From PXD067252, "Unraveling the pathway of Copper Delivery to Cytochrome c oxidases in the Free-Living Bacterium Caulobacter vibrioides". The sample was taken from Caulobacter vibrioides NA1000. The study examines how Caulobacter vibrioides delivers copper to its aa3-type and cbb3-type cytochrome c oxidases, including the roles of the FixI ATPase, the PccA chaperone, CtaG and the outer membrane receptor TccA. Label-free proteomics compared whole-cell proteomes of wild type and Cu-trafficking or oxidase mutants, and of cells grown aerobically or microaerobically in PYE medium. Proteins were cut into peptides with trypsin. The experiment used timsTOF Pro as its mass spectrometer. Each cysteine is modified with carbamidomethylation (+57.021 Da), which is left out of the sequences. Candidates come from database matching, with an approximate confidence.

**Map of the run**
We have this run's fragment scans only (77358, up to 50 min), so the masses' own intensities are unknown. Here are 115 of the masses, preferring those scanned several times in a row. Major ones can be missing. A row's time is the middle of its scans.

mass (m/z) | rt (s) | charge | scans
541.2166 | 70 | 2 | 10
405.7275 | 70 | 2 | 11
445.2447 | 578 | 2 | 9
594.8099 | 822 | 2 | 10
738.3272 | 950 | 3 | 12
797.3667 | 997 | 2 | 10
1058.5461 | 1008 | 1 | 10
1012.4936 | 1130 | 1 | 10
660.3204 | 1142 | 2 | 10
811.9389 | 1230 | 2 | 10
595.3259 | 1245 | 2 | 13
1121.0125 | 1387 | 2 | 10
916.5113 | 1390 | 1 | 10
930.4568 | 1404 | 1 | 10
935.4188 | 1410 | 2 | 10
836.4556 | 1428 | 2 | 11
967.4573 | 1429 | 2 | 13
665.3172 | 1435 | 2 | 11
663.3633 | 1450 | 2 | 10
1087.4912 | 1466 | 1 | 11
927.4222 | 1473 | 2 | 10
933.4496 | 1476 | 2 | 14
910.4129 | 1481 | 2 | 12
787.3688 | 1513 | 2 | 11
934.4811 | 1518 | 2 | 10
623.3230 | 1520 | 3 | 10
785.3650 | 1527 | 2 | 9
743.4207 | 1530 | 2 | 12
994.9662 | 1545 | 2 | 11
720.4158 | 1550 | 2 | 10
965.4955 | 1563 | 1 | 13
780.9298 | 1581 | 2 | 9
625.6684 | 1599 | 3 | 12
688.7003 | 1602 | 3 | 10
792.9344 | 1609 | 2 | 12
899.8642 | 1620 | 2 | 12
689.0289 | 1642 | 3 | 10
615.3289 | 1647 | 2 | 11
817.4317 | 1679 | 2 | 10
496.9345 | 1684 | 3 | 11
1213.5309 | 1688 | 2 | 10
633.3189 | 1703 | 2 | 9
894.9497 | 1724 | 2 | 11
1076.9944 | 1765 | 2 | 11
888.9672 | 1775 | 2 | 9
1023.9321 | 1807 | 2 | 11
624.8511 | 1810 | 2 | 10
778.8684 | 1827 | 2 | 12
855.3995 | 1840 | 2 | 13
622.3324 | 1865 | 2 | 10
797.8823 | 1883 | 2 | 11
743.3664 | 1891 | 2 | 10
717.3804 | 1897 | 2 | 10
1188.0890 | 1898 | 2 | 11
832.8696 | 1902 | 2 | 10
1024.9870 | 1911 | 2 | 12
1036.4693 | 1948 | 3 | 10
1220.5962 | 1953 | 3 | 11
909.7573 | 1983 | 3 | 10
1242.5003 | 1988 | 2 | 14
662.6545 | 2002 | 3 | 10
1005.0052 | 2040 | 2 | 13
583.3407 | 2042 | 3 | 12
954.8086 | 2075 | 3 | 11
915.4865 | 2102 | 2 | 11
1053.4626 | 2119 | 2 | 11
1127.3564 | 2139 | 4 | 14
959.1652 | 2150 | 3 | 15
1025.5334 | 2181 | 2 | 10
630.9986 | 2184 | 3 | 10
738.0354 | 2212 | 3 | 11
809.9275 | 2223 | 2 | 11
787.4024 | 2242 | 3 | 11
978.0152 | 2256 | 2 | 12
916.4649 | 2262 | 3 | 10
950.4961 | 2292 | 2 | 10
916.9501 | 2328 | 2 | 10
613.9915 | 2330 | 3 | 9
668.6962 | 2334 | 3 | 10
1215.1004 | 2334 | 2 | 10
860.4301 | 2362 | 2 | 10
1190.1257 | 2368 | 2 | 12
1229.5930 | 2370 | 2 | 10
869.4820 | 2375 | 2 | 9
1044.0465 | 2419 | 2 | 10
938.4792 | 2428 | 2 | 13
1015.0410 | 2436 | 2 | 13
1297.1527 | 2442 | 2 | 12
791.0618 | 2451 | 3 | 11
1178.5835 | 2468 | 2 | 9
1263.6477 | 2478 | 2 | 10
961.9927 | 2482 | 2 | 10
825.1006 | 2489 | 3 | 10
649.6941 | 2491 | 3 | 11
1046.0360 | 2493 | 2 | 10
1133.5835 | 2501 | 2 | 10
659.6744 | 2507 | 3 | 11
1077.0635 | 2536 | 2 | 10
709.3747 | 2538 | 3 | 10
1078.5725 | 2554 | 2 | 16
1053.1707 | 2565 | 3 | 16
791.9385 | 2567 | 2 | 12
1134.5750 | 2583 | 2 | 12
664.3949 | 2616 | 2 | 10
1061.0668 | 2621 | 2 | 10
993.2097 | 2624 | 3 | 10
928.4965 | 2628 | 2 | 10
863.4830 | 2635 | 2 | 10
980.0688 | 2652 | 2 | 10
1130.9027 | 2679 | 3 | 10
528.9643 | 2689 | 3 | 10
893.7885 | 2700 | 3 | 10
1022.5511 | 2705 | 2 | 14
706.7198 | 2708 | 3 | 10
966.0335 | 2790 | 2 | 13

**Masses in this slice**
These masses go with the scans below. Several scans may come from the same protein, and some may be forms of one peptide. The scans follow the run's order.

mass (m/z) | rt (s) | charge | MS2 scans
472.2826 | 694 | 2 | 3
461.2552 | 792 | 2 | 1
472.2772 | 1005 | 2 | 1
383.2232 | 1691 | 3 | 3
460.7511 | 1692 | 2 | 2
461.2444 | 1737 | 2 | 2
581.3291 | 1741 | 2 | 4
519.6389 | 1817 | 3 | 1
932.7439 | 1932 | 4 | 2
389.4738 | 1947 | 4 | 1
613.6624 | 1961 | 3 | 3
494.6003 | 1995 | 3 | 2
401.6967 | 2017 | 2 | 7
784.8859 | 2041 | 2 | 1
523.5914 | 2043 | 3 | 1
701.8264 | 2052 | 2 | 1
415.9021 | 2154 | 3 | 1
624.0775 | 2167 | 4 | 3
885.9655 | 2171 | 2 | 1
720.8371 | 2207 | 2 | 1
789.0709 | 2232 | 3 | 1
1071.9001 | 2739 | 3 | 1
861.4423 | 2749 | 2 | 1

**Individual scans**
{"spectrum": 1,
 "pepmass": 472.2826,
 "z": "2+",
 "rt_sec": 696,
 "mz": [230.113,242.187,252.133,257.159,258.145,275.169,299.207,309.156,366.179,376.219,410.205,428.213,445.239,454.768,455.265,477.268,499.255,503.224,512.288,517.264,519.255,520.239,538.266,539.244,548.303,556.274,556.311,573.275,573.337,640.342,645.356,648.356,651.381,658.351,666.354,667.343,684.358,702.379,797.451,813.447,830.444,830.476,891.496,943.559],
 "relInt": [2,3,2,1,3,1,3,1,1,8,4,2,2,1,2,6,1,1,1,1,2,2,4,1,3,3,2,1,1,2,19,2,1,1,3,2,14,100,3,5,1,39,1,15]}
Candidate sequences:
  IKGPATTQK (99%)
Protein: Cell division protein DipM (dipM, A0A0H3C9Q9)
Fragment assignments: internal-TQ = 230.113 | b2 = 242.187 | y2-H2O = 257.159 | y2-NH3 = 258.145 | y2 = 275.169 | b3 = 299.207 | y3 = 376.219 | y4 = 477.268 | internal-PATTQ = 499.255 | y5 = 548.303 | y6 = 645.356 | b7-H2O = 651.381 | y7 = 702.379 | b8 = 797.451 | y8-NH3 = 813.447 | y8 = 830.476 | precursor = 943.559

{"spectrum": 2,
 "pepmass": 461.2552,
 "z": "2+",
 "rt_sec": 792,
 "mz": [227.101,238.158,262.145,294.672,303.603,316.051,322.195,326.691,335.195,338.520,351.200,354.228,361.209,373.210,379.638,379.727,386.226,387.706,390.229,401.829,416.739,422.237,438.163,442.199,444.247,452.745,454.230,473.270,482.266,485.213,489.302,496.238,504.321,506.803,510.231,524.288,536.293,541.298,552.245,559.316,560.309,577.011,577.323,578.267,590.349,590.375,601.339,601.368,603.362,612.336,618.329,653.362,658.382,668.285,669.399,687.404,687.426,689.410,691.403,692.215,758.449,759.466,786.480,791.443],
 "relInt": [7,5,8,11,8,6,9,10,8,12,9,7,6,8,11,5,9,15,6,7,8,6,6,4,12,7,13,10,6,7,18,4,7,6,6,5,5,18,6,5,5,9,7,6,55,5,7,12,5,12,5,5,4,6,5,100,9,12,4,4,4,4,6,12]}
Candidate sequences:
  YAPTVKDK (99%)
Protein: Cell division protein DipM (dipM, A0A0H3C9Q9)
Fragment assignments: y6-H2O++ = 335.195 | y3-NH3 = 373.210 | y7++ = 379.727 | y3 = 390.229 | internal-TVKD = 444.247 | precursor-NH3++ = 452.745 | y4 = 489.302 | internal-PTVKD = 541.298 | y5 = 590.349 | y6-H2O = 669.399 | y6 = 687.404 | y7 = 758.449

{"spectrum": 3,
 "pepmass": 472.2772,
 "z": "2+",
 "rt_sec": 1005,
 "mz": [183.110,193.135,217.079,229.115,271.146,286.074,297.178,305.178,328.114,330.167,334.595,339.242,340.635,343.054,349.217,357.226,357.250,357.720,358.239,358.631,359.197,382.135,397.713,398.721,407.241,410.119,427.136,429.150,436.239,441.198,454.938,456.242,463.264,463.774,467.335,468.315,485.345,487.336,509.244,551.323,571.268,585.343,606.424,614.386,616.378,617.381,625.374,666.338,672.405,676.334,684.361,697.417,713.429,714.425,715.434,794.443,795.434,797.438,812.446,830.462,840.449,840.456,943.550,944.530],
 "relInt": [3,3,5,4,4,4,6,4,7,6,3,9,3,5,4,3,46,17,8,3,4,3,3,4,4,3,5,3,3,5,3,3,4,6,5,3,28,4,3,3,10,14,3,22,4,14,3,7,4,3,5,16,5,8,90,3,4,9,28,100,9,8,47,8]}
Candidate sequences:
  LDTEKPLK (99%)
Protein: Cell division protein DipM (dipM, A0A0H3C9Q9)
Fragment assignments: b2 = 229.115 | b3 = 330.167 | y6-H2O++ = 349.217 | y3 = 357.250 | b4-H2O = 441.198 | internal-TEKP = 456.242 | y4-H2O = 467.335 | y4-NH3 = 468.315 | y4 = 485.345 | y5 = 614.386 | b6 = 684.361 | y6-H2O = 697.417 | y6 = 715.434 | b7 = 797.438 | y7-H2O = 812.446 | y7 = 830.462 | precursor = 943.550
Probably mixed in: EVPEAIRK (2+), giving y4 = 487.336 | y5 = 616.378 | y6 = 713.429 | b7 = 795.434

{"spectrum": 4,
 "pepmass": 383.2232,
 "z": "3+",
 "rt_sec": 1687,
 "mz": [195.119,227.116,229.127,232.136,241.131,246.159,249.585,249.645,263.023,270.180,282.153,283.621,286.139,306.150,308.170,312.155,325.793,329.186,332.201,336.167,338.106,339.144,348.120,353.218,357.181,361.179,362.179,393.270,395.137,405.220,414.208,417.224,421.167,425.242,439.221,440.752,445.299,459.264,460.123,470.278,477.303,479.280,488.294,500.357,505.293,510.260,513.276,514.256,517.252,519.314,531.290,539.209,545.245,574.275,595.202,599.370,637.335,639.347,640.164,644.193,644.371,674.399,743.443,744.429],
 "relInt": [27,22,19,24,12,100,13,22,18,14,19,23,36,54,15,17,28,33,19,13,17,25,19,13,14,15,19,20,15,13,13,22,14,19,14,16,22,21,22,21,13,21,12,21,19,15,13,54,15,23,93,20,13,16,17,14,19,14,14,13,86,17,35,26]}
Candidate sequences:
  VPAHVLGLDAR (99%)
Protein: PDZ domain family protein (CCNA_00150, A0A0H3C2W3)
Fragment assignments: y2-NH3 = 229.127 | y2 = 246.159 | internal-VLG = 270.180 | internal-GLD = 286.139 | internal-AHV = 308.170 | y3 = 361.179 | b4 = 405.220 | y8++ = 440.752 | y5-H2O = 513.276 | y5-NH3 = 514.256 | y5 = 531.290 | b6-H2O = 599.370 | y6 = 644.371 | b7 = 674.399 | y7 = 743.443

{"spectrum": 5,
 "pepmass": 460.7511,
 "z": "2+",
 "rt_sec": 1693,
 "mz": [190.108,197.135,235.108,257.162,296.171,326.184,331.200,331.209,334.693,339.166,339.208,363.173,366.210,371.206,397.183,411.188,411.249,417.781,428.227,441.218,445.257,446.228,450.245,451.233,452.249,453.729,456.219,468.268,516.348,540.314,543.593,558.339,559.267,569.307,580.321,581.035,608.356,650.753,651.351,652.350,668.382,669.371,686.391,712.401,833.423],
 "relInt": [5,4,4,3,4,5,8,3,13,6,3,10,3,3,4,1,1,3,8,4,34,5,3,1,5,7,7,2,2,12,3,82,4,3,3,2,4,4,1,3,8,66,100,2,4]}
Candidate sequences:
  SFQLNGVR (99%)
Protein: Glycosyltransferase family 99 protein WbsX (CCNA_00669, A0A0H3C4C1)
Fragment assignments: b2 = 235.108 | y2-NH3 = 257.162 | y3 = 331.209 | b3 = 363.173 | y4-NH3 = 428.227 | y4 = 445.257 | y5 = 558.339 | y6-NH3 = 669.371 | y6 = 686.391

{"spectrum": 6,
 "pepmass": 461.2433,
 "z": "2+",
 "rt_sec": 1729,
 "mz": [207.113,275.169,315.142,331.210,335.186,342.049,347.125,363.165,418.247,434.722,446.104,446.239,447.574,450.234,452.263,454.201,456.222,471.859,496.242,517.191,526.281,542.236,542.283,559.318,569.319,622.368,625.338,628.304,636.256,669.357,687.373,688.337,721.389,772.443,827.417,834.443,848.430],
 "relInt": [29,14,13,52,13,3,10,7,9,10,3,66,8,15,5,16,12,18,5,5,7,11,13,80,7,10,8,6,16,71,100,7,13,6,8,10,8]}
Compared with scan 5, the neutral mass is about 0.98 Da heavier. The peaks in common include that scan's b3 and y3. Shifted by that mass: scan 5's y4 to 446.239, y5 to 559.318, y6 to 687.373.
Candidate sequences:
  SFQLN[Deamidated]GVR (99%)
Protein: Glycosyltransferase family 99 protein WbsX (CCNA_00669, A0A0H3C4C1)
Fragment assignments: a2 = 207.113 | y3 = 331.210 | b3 = 363.165 | y4 = 446.239 | y5-NH3 = 542.283 | y5 = 559.318 | y6 = 687.373 | y7 = 834.443

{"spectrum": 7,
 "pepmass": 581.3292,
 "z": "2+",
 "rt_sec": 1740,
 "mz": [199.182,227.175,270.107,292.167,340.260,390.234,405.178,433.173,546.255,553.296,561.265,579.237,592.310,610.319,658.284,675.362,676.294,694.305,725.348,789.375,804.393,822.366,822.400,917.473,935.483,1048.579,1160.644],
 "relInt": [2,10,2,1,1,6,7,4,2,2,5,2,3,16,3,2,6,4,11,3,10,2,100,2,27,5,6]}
Candidate sequences:
  LLLPDGYKDK (99%)
Protein: Cell division protein DipM (dipM, A0A0H3C9Q9)
Fragment assignments: a2 = 199.182 | b2 = 227.175 | internal-PDG = 270.107 | internal-YK = 292.167 | b3 = 340.260 | y3 = 390.234 | internal-PDGY = 433.173 | y4 = 553.296 | internal-PDGYK = 561.265 | y5-H2O = 592.310 | y5 = 610.319 | internal-PDGYKD = 676.294 | y6 = 725.348 | y7-H2O = 804.393 | y7 = 822.400 | y8-H2O = 917.473 | y8 = 935.483

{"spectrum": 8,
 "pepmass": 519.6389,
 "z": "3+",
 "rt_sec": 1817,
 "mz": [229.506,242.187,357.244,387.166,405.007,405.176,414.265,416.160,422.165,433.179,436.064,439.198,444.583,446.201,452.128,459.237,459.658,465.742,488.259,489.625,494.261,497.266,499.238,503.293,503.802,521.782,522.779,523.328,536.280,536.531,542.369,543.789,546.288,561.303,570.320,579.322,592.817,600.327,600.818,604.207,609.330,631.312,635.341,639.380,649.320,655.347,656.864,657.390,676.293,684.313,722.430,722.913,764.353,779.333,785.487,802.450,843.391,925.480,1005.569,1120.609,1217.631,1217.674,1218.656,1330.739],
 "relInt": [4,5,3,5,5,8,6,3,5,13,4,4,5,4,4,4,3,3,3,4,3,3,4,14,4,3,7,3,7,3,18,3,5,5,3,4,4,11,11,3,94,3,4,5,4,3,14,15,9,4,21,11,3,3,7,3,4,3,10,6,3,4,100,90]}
Compared with scan 7, the neutral mass is about 395.25 Da heavier. Moved by the same mass: that scan's y3 to 785.487 (y7 here), y5 to 1005.569 (y9 here), y6 to 1120.609 (y10 here), y7 to 1217.631 (y11 here), y8 to 1330.739 (y12 here).
Candidate sequences:
  LLLPDGYKDKGPIK (99%)
Protein: Cell division protein DipM (dipM, A0A0H3C9Q9)
Fragment assignments: y2-H2O = 242.187 | y3 = 357.244 | y4 = 414.265 | y9++ = 503.293 | y5 = 542.369 | y11-H2O++ = 600.327 | y11-NH3++ = 600.818 | y11++ = 609.330 | y6-H2O = 639.380 | y12-H2O++ = 656.864 | y6 = 657.390 | internal-PDGYKD = 676.293 | y7 = 785.487 | y9 = 1005.569 | y10 = 1120.609 | y11 = 1217.631 | y12 = 1330.739

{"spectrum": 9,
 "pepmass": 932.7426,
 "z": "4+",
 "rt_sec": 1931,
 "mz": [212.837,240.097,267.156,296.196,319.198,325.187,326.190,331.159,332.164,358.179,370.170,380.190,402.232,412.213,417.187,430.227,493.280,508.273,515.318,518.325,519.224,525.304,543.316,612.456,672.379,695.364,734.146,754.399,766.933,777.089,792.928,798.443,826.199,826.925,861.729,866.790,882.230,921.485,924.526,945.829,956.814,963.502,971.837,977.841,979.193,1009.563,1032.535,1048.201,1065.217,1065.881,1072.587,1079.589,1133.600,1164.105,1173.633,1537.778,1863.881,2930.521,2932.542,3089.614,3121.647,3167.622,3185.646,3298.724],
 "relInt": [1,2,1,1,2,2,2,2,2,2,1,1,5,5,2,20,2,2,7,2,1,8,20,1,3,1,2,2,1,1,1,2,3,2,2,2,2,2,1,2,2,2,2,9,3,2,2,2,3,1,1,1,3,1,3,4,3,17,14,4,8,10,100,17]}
Candidate sequences:
  TTQVIPGTPATM[Oxidation]VAEAEPAPATTRPATPAATPSRPVR (60%)
Protein: Cell division protein DipM (dipM, A0A0H3C9Q9), if the peptide is right
Fragment assignments: b3 = 331.159 | b4 = 430.227 | a5 = 515.318 | b5-H2O = 525.304 | b5 = 543.316 | y20+++ = 672.379 | b8 = 798.443 | y27+++ = 921.485 | y21++ = 1072.587 | y23-NH3++ = 1164.105 | y29 = 2930.521 | y32-CH4SO = 3121.647 | y32-H2O = 3167.622 | y32 = 3185.646 | y33 = 3298.724

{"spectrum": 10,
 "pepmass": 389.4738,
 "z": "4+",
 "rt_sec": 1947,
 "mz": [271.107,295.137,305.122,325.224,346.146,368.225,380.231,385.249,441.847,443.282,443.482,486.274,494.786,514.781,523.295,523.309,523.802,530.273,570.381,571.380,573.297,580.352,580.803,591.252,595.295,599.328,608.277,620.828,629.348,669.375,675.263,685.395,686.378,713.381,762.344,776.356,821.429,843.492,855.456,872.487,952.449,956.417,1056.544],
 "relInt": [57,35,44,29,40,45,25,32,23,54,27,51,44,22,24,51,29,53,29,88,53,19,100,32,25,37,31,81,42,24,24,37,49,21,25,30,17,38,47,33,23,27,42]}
Candidate sequences:
  IALPDGFRDKGPIR (99%)
Protein: Cell division protein DipM (dipM, A0A0H3C9Q9)
Fragment assignments: y3-NH3 = 368.225 | y3 = 385.249 | y8-NH3++ = 486.274 | y8++ = 494.786 | y9-NH3++ = 514.781 | y9++ = 523.295 | y5 = 570.381 | y10++ = 580.803 | y11-NH3++ = 620.828 | y11++ = 629.348 | y6 = 685.395

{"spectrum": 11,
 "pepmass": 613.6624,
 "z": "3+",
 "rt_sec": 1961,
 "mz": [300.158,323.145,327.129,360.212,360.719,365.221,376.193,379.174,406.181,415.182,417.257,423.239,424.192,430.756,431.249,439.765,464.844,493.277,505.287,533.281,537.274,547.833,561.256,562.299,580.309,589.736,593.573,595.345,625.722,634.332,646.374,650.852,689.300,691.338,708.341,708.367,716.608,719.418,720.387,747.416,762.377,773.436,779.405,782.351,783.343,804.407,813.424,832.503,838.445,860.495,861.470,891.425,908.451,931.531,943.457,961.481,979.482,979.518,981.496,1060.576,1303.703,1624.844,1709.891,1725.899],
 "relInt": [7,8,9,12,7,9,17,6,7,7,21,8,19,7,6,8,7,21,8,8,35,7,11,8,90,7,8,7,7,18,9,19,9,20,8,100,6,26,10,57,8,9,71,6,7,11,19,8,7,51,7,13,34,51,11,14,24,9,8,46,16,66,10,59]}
Candidate sequences:
  LTNAHPIIAEAQSQFAK (99%)
Protein: Glycosyltransferase family 99 protein WbsX (CCNA_00669, A0A0H3C4C1)
Fragment assignments: internal-NAH = 323.145 | y3 = 365.221 | internal-TNAH = 424.192 | b8++ = 430.756 | y4 = 493.277 | b5 = 537.274 | y5-H2O = 562.299 | y5 = 580.309 | internal-PIIAEA = 595.345 | b6 = 634.332 | y6-NH3 = 691.338 | y6 = 708.367 | a7 = 719.418 | y13++ = 720.387 | b7 = 747.416 | y7-NH3 = 762.377 | y7 = 779.405 | y15-NH3++ = 804.407 | a8 = 832.503 | b8 = 860.495 | y8-NH3 = 891.425 | y8 = 908.451 | b9 = 931.531 | y9-H2O = 961.481 | y9 = 979.482 | b10 = 1060.576 | y15 = 1624.844 | y16 = 1725.899

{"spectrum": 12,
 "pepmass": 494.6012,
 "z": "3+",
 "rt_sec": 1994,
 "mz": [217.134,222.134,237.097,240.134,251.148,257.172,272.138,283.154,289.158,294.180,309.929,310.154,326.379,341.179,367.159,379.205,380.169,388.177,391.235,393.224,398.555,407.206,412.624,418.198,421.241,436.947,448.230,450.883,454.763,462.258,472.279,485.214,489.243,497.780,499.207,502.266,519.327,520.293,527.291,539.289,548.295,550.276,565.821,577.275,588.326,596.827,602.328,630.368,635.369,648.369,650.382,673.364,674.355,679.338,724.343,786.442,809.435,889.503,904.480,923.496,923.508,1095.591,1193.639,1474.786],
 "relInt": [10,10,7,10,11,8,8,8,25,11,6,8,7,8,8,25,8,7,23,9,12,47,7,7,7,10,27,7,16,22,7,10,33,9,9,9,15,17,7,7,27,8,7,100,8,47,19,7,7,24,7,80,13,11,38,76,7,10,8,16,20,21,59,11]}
Candidate sequences:
  AAFPTAHLAIAENR (99%)
Protein: Glycosyltransferase family 99 protein WbsX (CCNA_00669, A0A0H3C4C1)
Fragment assignments: b3-H2O = 272.138 | y2 = 289.158 | internal-TAH = 310.154 | internal-AHLA = 393.224 | internal-PTAH = 407.206 | y8++ = 462.258 | y4 = 489.243 | y9++ = 497.780 | internal-PTAHL = 520.293 | y10-H2O++ = 539.289 | y10++ = 548.295 | y11++ = 596.827 | y5 = 602.328 | y6 = 673.364 | y7 = 786.442 | b8 = 809.435 | y8 = 923.508 | y10 = 1095.591 | b12 = 1193.639

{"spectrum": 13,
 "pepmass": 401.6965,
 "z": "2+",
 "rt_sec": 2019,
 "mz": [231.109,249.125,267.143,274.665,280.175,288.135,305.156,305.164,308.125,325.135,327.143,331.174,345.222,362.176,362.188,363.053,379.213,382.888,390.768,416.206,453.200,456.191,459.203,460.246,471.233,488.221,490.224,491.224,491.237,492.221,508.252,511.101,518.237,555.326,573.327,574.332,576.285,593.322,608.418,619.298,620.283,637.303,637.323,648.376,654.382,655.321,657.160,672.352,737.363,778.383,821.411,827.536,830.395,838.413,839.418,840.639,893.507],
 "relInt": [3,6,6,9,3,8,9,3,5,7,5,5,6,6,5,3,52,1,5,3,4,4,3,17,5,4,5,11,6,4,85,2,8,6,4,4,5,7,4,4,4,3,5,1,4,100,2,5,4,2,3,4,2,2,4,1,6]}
Candidate sequences:
  NIGNCPK (35%)
Protein: Uncharacterized protein (CCNA_02818, A0A0H3CBJ2), if the peptide is right
Fragment assignments: b3-H2O = 267.143 | y5++ = 288.135 | y4 = 518.237

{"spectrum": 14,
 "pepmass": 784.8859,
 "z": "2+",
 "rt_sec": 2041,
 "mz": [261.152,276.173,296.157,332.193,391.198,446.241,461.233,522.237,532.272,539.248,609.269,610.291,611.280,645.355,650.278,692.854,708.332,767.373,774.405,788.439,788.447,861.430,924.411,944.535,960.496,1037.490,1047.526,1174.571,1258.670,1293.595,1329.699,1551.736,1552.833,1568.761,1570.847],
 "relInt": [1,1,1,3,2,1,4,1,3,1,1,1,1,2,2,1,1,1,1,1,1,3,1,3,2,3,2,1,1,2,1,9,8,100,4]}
Candidate sequences:
  KFDMSVSELAEANK (99%)
Protein: Cell division protein DipM (dipM, A0A0H3C9Q9)
Fragment assignments: y2 = 261.152 | b2 = 276.173 | y3 = 332.193 | b3 = 391.198 | y4 = 461.233 | b4 = 522.237 | y5 = 532.272 | b5 = 609.269 | b11-H2O++ = 610.291 | y6 = 645.355 | b6 = 708.332 | y7 = 774.405 | y8 = 861.430 | b8 = 924.411 | y9 = 960.496 | b9 = 1037.490 | y10 = 1047.526 | y12 = 1293.595 | precursor = 1568.761

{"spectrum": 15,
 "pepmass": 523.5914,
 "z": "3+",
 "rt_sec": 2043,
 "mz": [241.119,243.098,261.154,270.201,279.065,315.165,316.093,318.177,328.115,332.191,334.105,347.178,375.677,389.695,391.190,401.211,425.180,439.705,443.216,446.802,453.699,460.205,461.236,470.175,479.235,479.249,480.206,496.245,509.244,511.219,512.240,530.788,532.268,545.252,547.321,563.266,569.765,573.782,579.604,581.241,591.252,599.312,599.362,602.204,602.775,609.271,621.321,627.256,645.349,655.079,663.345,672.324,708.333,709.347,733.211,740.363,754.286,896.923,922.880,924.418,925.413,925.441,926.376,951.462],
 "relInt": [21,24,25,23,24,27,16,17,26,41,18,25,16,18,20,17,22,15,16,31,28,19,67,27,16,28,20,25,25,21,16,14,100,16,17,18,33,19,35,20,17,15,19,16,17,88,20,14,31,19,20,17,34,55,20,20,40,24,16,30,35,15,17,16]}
The same neutral mass as scan 14, in a different charge state and at about the same time. Shared peaks include that scan's b5, b6, b8, y2, y3, y4, y5 and y6.
Candidate sequences:
  KFDMSVSELAEANK (99%)
Protein: Cell division protein DipM (dipM, A0A0H3C9Q9)
Fragment assignments: y2 = 261.154 | y3-NH3 = 315.165 | internal-DMS-H2O = 316.093 | y3 = 332.191 | internal-DMS = 334.105 | b3 = 391.190 | y4-H2O = 443.216 | b8-H2O++ = 453.699 | y4 = 461.236 | y5 = 532.268 | b5-H2O = 591.252 | b5 = 609.271 | y6 = 645.349 | b6 = 708.333 | b8 = 924.418 | b8 iso1 = 925.413

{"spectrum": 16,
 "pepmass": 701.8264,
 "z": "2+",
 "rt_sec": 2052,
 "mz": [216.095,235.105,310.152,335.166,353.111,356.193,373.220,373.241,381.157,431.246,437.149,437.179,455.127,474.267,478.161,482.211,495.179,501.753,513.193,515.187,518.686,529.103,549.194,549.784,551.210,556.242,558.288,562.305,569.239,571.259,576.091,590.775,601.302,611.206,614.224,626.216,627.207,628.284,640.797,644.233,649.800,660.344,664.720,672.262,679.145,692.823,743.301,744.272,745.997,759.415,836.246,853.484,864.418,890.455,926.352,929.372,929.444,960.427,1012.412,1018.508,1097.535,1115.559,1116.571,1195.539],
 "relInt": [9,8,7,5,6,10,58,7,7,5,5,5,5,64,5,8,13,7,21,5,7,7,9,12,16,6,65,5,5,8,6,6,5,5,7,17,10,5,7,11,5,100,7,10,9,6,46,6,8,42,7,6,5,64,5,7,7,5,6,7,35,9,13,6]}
Candidate sequences:
  DGDPQMVWTPTR (99%)
Protein: Glycosyltransferase family 99 protein WbsX (CCNA_00669, A0A0H3C4C1)
Fragment assignments: y3-NH3 = 356.193 | y3 = 373.220 | y4 = 474.267 | b5-H2O = 495.179 | b5 = 513.193 | y9++ = 558.288 | b6-H2O = 626.216 | b6-NH3 = 627.207 | b6 = 644.233 | y5 = 660.344 | precursor-H2O++ = 692.823 | b7 = 743.301 | y6 = 759.415 | y7 = 890.455 | b8 = 929.372 | b9-H2O = 1012.412 | y8 = 1018.508 | y9 = 1115.559 | y9 iso1 = 1116.571

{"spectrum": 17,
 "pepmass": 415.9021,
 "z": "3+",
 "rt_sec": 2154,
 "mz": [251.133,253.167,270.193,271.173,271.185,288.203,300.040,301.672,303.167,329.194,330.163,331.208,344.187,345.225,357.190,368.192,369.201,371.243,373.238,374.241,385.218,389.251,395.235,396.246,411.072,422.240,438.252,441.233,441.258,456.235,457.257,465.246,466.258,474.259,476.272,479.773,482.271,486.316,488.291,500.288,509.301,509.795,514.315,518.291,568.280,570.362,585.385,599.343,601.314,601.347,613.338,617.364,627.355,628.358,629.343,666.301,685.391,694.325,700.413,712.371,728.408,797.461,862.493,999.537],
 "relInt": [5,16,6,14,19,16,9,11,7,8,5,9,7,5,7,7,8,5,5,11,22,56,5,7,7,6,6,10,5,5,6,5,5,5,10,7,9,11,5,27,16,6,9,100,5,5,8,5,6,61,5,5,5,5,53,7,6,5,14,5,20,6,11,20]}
Candidate sequences:
  DIRPFVETLR (99%)
Protein: Glycosyltransferase family 99 protein WbsX (CCNA_00669, A0A0H3C4C1)
Fragment assignments: y4-NH3++ = 251.133 | y2-H2O = 270.193 | y2-NH3 = 271.173 | y2 = 288.203 | internal-VET = 330.163 | b3-NH3 = 368.192 | y3-H2O = 371.243 | b3 = 385.218 | y3 = 389.251 | y7-H2O++ = 422.240 | b4-NH3 = 465.246 | b4 = 482.271 | y4-H2O = 500.288 | y8++ = 509.301 | internal-IRPF = 514.315 | y4 = 518.291 | y5-H2O = 599.343 | a5 = 601.347 | y5 = 617.364 | b5 = 629.343 | a6 = 700.413 | b6 = 728.408

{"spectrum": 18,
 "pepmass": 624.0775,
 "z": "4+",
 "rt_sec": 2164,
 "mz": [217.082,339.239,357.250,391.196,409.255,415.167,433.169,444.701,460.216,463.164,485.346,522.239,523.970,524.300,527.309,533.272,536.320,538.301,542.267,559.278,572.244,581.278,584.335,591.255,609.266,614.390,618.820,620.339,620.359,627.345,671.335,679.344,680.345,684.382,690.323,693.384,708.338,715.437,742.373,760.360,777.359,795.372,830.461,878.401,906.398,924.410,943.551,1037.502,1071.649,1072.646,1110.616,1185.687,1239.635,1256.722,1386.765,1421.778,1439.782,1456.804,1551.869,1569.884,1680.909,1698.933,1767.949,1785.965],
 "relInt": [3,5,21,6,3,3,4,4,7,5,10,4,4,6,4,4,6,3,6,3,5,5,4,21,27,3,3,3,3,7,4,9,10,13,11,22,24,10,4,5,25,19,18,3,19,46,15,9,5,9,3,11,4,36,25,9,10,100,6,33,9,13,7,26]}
Against scan 14, this peptide measures about 924.52 Da heavier. Recurring here: scan 14's b3, b4, b5, b6, b8 and b9. Moved by the same mass: scan 14's y2 to 1185.687 (y10 here), y3 to 1256.722 (y11 here), y5 to 1456.804 (y13 here), y6 to 1569.884 (y14 here), y7 to 1698.933 (y15 here).
Candidate sequences:
  KFDMSVSELAEANKLDTEKPLK (99%)
Protein: Cell division protein DipM (dipM, A0A0H3C9Q9)
Fragment assignments: internal-SE = 217.082 | y3-H2O = 339.239 | y3 = 357.250 | b3 = 391.196 | y4 = 485.346 | b4 = 522.239 | y14+++ = 523.970 | y14+++ iso1 = 524.300 | y9++ = 536.320 | a5 = 581.278 | y10-H2O++ = 584.335 | b5-H2O = 591.255 | b5 = 609.266 | y5 = 614.390 | y11-NH3++ = 620.359 | a6 = 680.345 | y12-H2O++ = 684.382 | b6-H2O = 690.323 | y12++ = 693.384 | b6 = 708.338 | y6 = 715.437 | b7-H2O = 777.359 | b7 = 795.372 | y7 = 830.461 | b8-H2O = 906.398 | b8 = 924.410 | y8 = 943.551 | b9 = 1037.502 | y9 = 1071.649 | y10 = 1185.687 | y11 = 1256.722 | y13-NH3 = 1439.782 | y13 = 1456.804 | y14-H2O = 1551.869 | y14 = 1569.884 | y15-H2O = 1680.909 | y15 = 1698.933 | y16-H2O = 1767.949 | y16 = 1785.965

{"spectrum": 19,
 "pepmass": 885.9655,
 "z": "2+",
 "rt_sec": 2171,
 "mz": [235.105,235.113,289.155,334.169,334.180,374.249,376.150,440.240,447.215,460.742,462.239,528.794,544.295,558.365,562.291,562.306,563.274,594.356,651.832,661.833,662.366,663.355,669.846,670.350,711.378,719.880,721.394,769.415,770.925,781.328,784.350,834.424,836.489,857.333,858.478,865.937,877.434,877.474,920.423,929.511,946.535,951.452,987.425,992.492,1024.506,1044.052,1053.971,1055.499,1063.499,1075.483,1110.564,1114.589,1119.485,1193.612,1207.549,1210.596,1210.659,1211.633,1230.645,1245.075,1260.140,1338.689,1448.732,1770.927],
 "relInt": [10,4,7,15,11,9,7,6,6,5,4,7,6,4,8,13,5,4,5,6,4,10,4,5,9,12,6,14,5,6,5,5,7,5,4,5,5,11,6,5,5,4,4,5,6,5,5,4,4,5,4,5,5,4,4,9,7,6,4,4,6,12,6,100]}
Candidate sequences:
  AYVVQTGDTMFAIAKR (90%)
Protein: Cell division protein DipM (dipM, A0A0H3C9Q9)
Fragment assignments: b2 = 235.105 | b3 = 334.180 | y3 = 374.249 | y5 = 558.365 | y12++ = 669.846 | y12++ iso1 = 670.350 | y7 = 836.489 | precursor-NH3++ = 877.434 | y11-NH3 = 1193.612 | y12 = 1338.689 | precursor = 1770.927

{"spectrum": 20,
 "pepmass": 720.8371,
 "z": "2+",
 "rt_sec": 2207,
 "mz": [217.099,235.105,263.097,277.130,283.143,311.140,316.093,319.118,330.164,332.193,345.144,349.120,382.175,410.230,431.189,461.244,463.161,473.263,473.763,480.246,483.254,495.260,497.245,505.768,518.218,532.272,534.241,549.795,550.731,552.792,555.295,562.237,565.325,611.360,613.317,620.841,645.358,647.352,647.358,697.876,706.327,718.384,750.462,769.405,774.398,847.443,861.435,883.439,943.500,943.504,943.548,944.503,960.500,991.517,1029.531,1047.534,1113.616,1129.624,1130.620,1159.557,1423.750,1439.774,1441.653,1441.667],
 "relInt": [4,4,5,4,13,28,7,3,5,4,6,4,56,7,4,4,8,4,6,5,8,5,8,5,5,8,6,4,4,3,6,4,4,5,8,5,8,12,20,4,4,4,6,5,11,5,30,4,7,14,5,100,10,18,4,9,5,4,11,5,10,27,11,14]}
Compared with scan 15, this peptide measures about 128.09 Da lighter. The peaks in common include that scan's y3, y4, y5 and y6.
Candidate sequences:
  FDMSVSELAEANK (99%)
Protein: Cell division protein DipM (dipM, A0A0H3C9Q9)
Fragment assignments: a2 = 235.105 | y3 = 332.193 | y4 = 461.244 | b4-H2O = 463.161 | y5 = 532.272 | b5-H2O = 562.237 | y6 = 645.358 | y7 = 774.398 | y8 = 861.435 | y9 = 960.500 | y10-H2O = 1029.531 | y10 = 1047.534
Probably mixed in: FYALPQAPQQFK (2+), giving b2 = 311.140 | b3 = 382.175 | b4 = 495.260 | y5 = 647.352 | y6 = 718.384 | y8 = 943.500

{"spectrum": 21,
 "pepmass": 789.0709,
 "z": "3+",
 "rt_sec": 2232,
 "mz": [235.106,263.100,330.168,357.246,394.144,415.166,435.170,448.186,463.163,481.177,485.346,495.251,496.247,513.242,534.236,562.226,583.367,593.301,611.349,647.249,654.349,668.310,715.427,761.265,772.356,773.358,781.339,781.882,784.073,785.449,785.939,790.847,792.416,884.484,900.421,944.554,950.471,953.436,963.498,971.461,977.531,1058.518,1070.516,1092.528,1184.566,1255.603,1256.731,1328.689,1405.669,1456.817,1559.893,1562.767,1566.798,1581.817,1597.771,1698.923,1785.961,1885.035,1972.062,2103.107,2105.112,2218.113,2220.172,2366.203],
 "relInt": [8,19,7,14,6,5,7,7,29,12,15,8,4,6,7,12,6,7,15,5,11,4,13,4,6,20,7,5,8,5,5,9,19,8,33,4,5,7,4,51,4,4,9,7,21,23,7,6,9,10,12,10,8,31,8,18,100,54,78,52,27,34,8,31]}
Against scan 18, this peptide measures about 128.09 Da lighter. The peaks in common include scan 18's y3, y4, y6, y11, y13, y15 and y16. Shifted by that mass: scan 18's b3 to 263.100 (b2 here), b4 to 394.144 (b3 here), b5 to 481.177 (b4 here).
Candidate sequences:
  FDMSVSELAEANKLDTEKPLK (99%)
Protein: Cell division protein DipM (dipM, A0A0H3C9Q9)
Fragment assignments: a2 = 235.106 | b2 = 263.100 | internal-SEL = 330.168 | y3 = 357.246 | b3 = 394.144 | b4-H2O = 463.163 | b4 = 481.177 | y4 = 485.346 | b5-H2O = 562.226 | y6 = 715.427 | y14++ = 785.449 | y16-H2O++ = 884.484 | y18-H2O++ = 977.531 | y11 = 1256.731 | y13 = 1456.817 | y15 = 1698.923 | y16 = 1785.961 | y17 = 1885.035 | y18 = 1972.062 | y19 = 2103.107 | y20 = 2218.113

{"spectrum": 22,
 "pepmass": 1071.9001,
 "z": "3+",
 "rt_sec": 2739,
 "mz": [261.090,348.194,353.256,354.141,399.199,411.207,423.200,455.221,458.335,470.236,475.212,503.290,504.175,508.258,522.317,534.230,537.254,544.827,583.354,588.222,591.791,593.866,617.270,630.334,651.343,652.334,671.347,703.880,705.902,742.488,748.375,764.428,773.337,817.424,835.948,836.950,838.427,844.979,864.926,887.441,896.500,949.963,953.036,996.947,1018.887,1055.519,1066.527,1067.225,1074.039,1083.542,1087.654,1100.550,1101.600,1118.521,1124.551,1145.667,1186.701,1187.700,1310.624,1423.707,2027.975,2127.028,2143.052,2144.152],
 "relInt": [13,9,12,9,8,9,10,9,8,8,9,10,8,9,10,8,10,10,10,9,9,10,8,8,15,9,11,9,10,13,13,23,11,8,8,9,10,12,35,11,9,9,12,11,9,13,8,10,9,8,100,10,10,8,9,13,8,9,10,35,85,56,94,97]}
Candidate sequences:
  APQGTPVLSSADGEIAYAGNQVPTFGNLVLVK (90%)
Protein: Cell division protein DipM (dipM, A0A0H3C9Q9)
Fragment assignments: internal-IAY = 348.194 | internal-GNQV = 399.199 | b5 = 455.221 | y4 = 458.335 | y11++ = 593.866 | b7 = 651.343 | y13-H2O++ = 705.902 | y7 = 742.488 | b8 = 764.428 | y10 = 1087.654 | b12 = 1124.551 | y11 = 1186.701 | y11 iso1 = 1187.700 | b14 = 1310.624 | b15 = 1423.707 | b21 = 2027.975 | b22 = 2127.028

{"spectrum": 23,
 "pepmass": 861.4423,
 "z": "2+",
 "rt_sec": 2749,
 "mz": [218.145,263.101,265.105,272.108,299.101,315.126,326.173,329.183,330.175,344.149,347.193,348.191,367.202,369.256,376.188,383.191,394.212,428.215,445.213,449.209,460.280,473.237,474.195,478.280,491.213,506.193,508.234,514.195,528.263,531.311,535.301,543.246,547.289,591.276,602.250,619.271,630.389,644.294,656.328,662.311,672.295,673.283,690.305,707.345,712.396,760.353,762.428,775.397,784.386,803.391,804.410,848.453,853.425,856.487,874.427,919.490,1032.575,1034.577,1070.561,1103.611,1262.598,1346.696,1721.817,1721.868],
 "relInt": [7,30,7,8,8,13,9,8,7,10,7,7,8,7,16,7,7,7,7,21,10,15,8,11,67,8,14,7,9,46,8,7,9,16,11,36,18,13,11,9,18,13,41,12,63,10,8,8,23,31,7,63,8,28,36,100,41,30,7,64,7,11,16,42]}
Candidate sequences:
  FDLDQALASMVALEAK (99%)
Protein: PDZ domain family protein (CCNA_00150, A0A0H3C2W3)
Fragment assignments: b2 = 263.101 | y3-H2O = 329.183 | y3 = 347.193 | a3 = 348.191 | b3 = 376.188 | internal-LDQA = 428.215 | y4 = 460.280 | b4 = 491.213 | y5 = 531.311 | a5 = 591.276 | b5-NH3 = 602.250 | b5 = 619.271 | y6 = 630.389 | a6 = 662.311 | b6-H2O = 672.295 | b6-NH3 = 673.283 | b6 = 690.305 | a7 = 775.397 | b7 = 803.391 | y8 = 848.453 | b8 = 874.427 | y9 = 919.490 | y10 = 1032.575 | y11 = 1103.611 | b12 = 1262.598 | y13 = 1346.696 | precursor = 1721.868

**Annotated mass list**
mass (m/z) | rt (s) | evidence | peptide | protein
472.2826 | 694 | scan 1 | IKGPATTQK | dipM
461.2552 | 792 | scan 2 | YAPTVKDK | dipM
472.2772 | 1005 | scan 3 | LDTEKPLK | dipM
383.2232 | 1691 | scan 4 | VPAHVLGLDAR | PDZ domain family protein (A0A0H3C2W3)
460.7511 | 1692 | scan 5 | SFQLNGVR | Glycosyltransferase family 99 protein WbsX (A0A0H3C4C1)
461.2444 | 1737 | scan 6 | SFQLN[Deamidated]GVR | Glycosyltransferase family 99 protein WbsX (A0A0H3C4C1)
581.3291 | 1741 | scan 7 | LLLPDGYKDK | dipM
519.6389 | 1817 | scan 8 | LLLPDGYKDKGPIK | dipM
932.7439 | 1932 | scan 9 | TTQVIPGTPATM[Oxidation]VAEAEPAPATTRPATPAATPSRPVR (uncertain) | dipM, if the peptide is right
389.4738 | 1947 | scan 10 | IALPDGFRDKGPIR | dipM
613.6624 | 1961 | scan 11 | LTNAHPIIAEAQSQFAK | Glycosyltransferase family 99 protein WbsX (A0A0H3C4C1)
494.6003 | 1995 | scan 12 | AAFPTAHLAIAENR | Glycosyltransferase family 99 protein WbsX (A0A0H3C4C1)
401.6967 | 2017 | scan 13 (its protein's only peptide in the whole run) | NIGNCPK (only a guess) | Uncharacterized protein (A0A0H3CBJ2), if the peptide is right (rests on one peptide)
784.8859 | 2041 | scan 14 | KFDMSVSELAEANK | dipM
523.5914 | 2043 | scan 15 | KFDMSVSELAEANK | dipM
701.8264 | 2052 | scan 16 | DGDPQMVWTPTR | Glycosyltransferase family 99 protein WbsX (A0A0H3C4C1)
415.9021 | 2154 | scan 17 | DIRPFVETLR | Glycosyltransferase family 99 protein WbsX (A0A0H3C4C1)
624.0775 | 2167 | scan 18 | KFDMSVSELAEANKLDTEKPLK | dipM
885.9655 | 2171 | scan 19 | AYVVQTGDTMFAIAKR | dipM
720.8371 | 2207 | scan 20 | FDMSVSELAEANK | dipM
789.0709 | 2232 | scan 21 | FDMSVSELAEANKLDTEKPLK | dipM
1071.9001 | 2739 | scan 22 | APQGTPVLSSADGEIAYAGNQVPTFGNLVLVK | dipM
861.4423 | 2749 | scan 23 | FDLDQALASMVALEAK | PDZ domain family protein (A0A0H3C2W3)

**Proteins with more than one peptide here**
- Scans 1, 2, 3, 7, 8, 10, 14, 15, 18, 19, 20, 21 and 22: 12 peptides of Cell division protein DipM (dipM, A0A0H3C9Q9). These scans cover residues 172-187, 213-226, 311-332, 337-345, 387-400, 510-541 and 590-597 of its 609 residues. Scan 9 may belong here too.
- Scans 4 and 23: 2 peptides of PDZ domain family protein (CCNA_00150, A0A0H3C2W3). These scans cover residues 23-38 and 89-99 of its 325 residues.
- Scans 5, 6, 11, 12, 16 and 17: 5 peptides of Glycosyltransferase family 99 protein WbsX (CCNA_00669, A0A0H3C4C1). These scans cover residues 31-42, 103-110, 571-587, 637-650 and 653-662 of its 818 residues.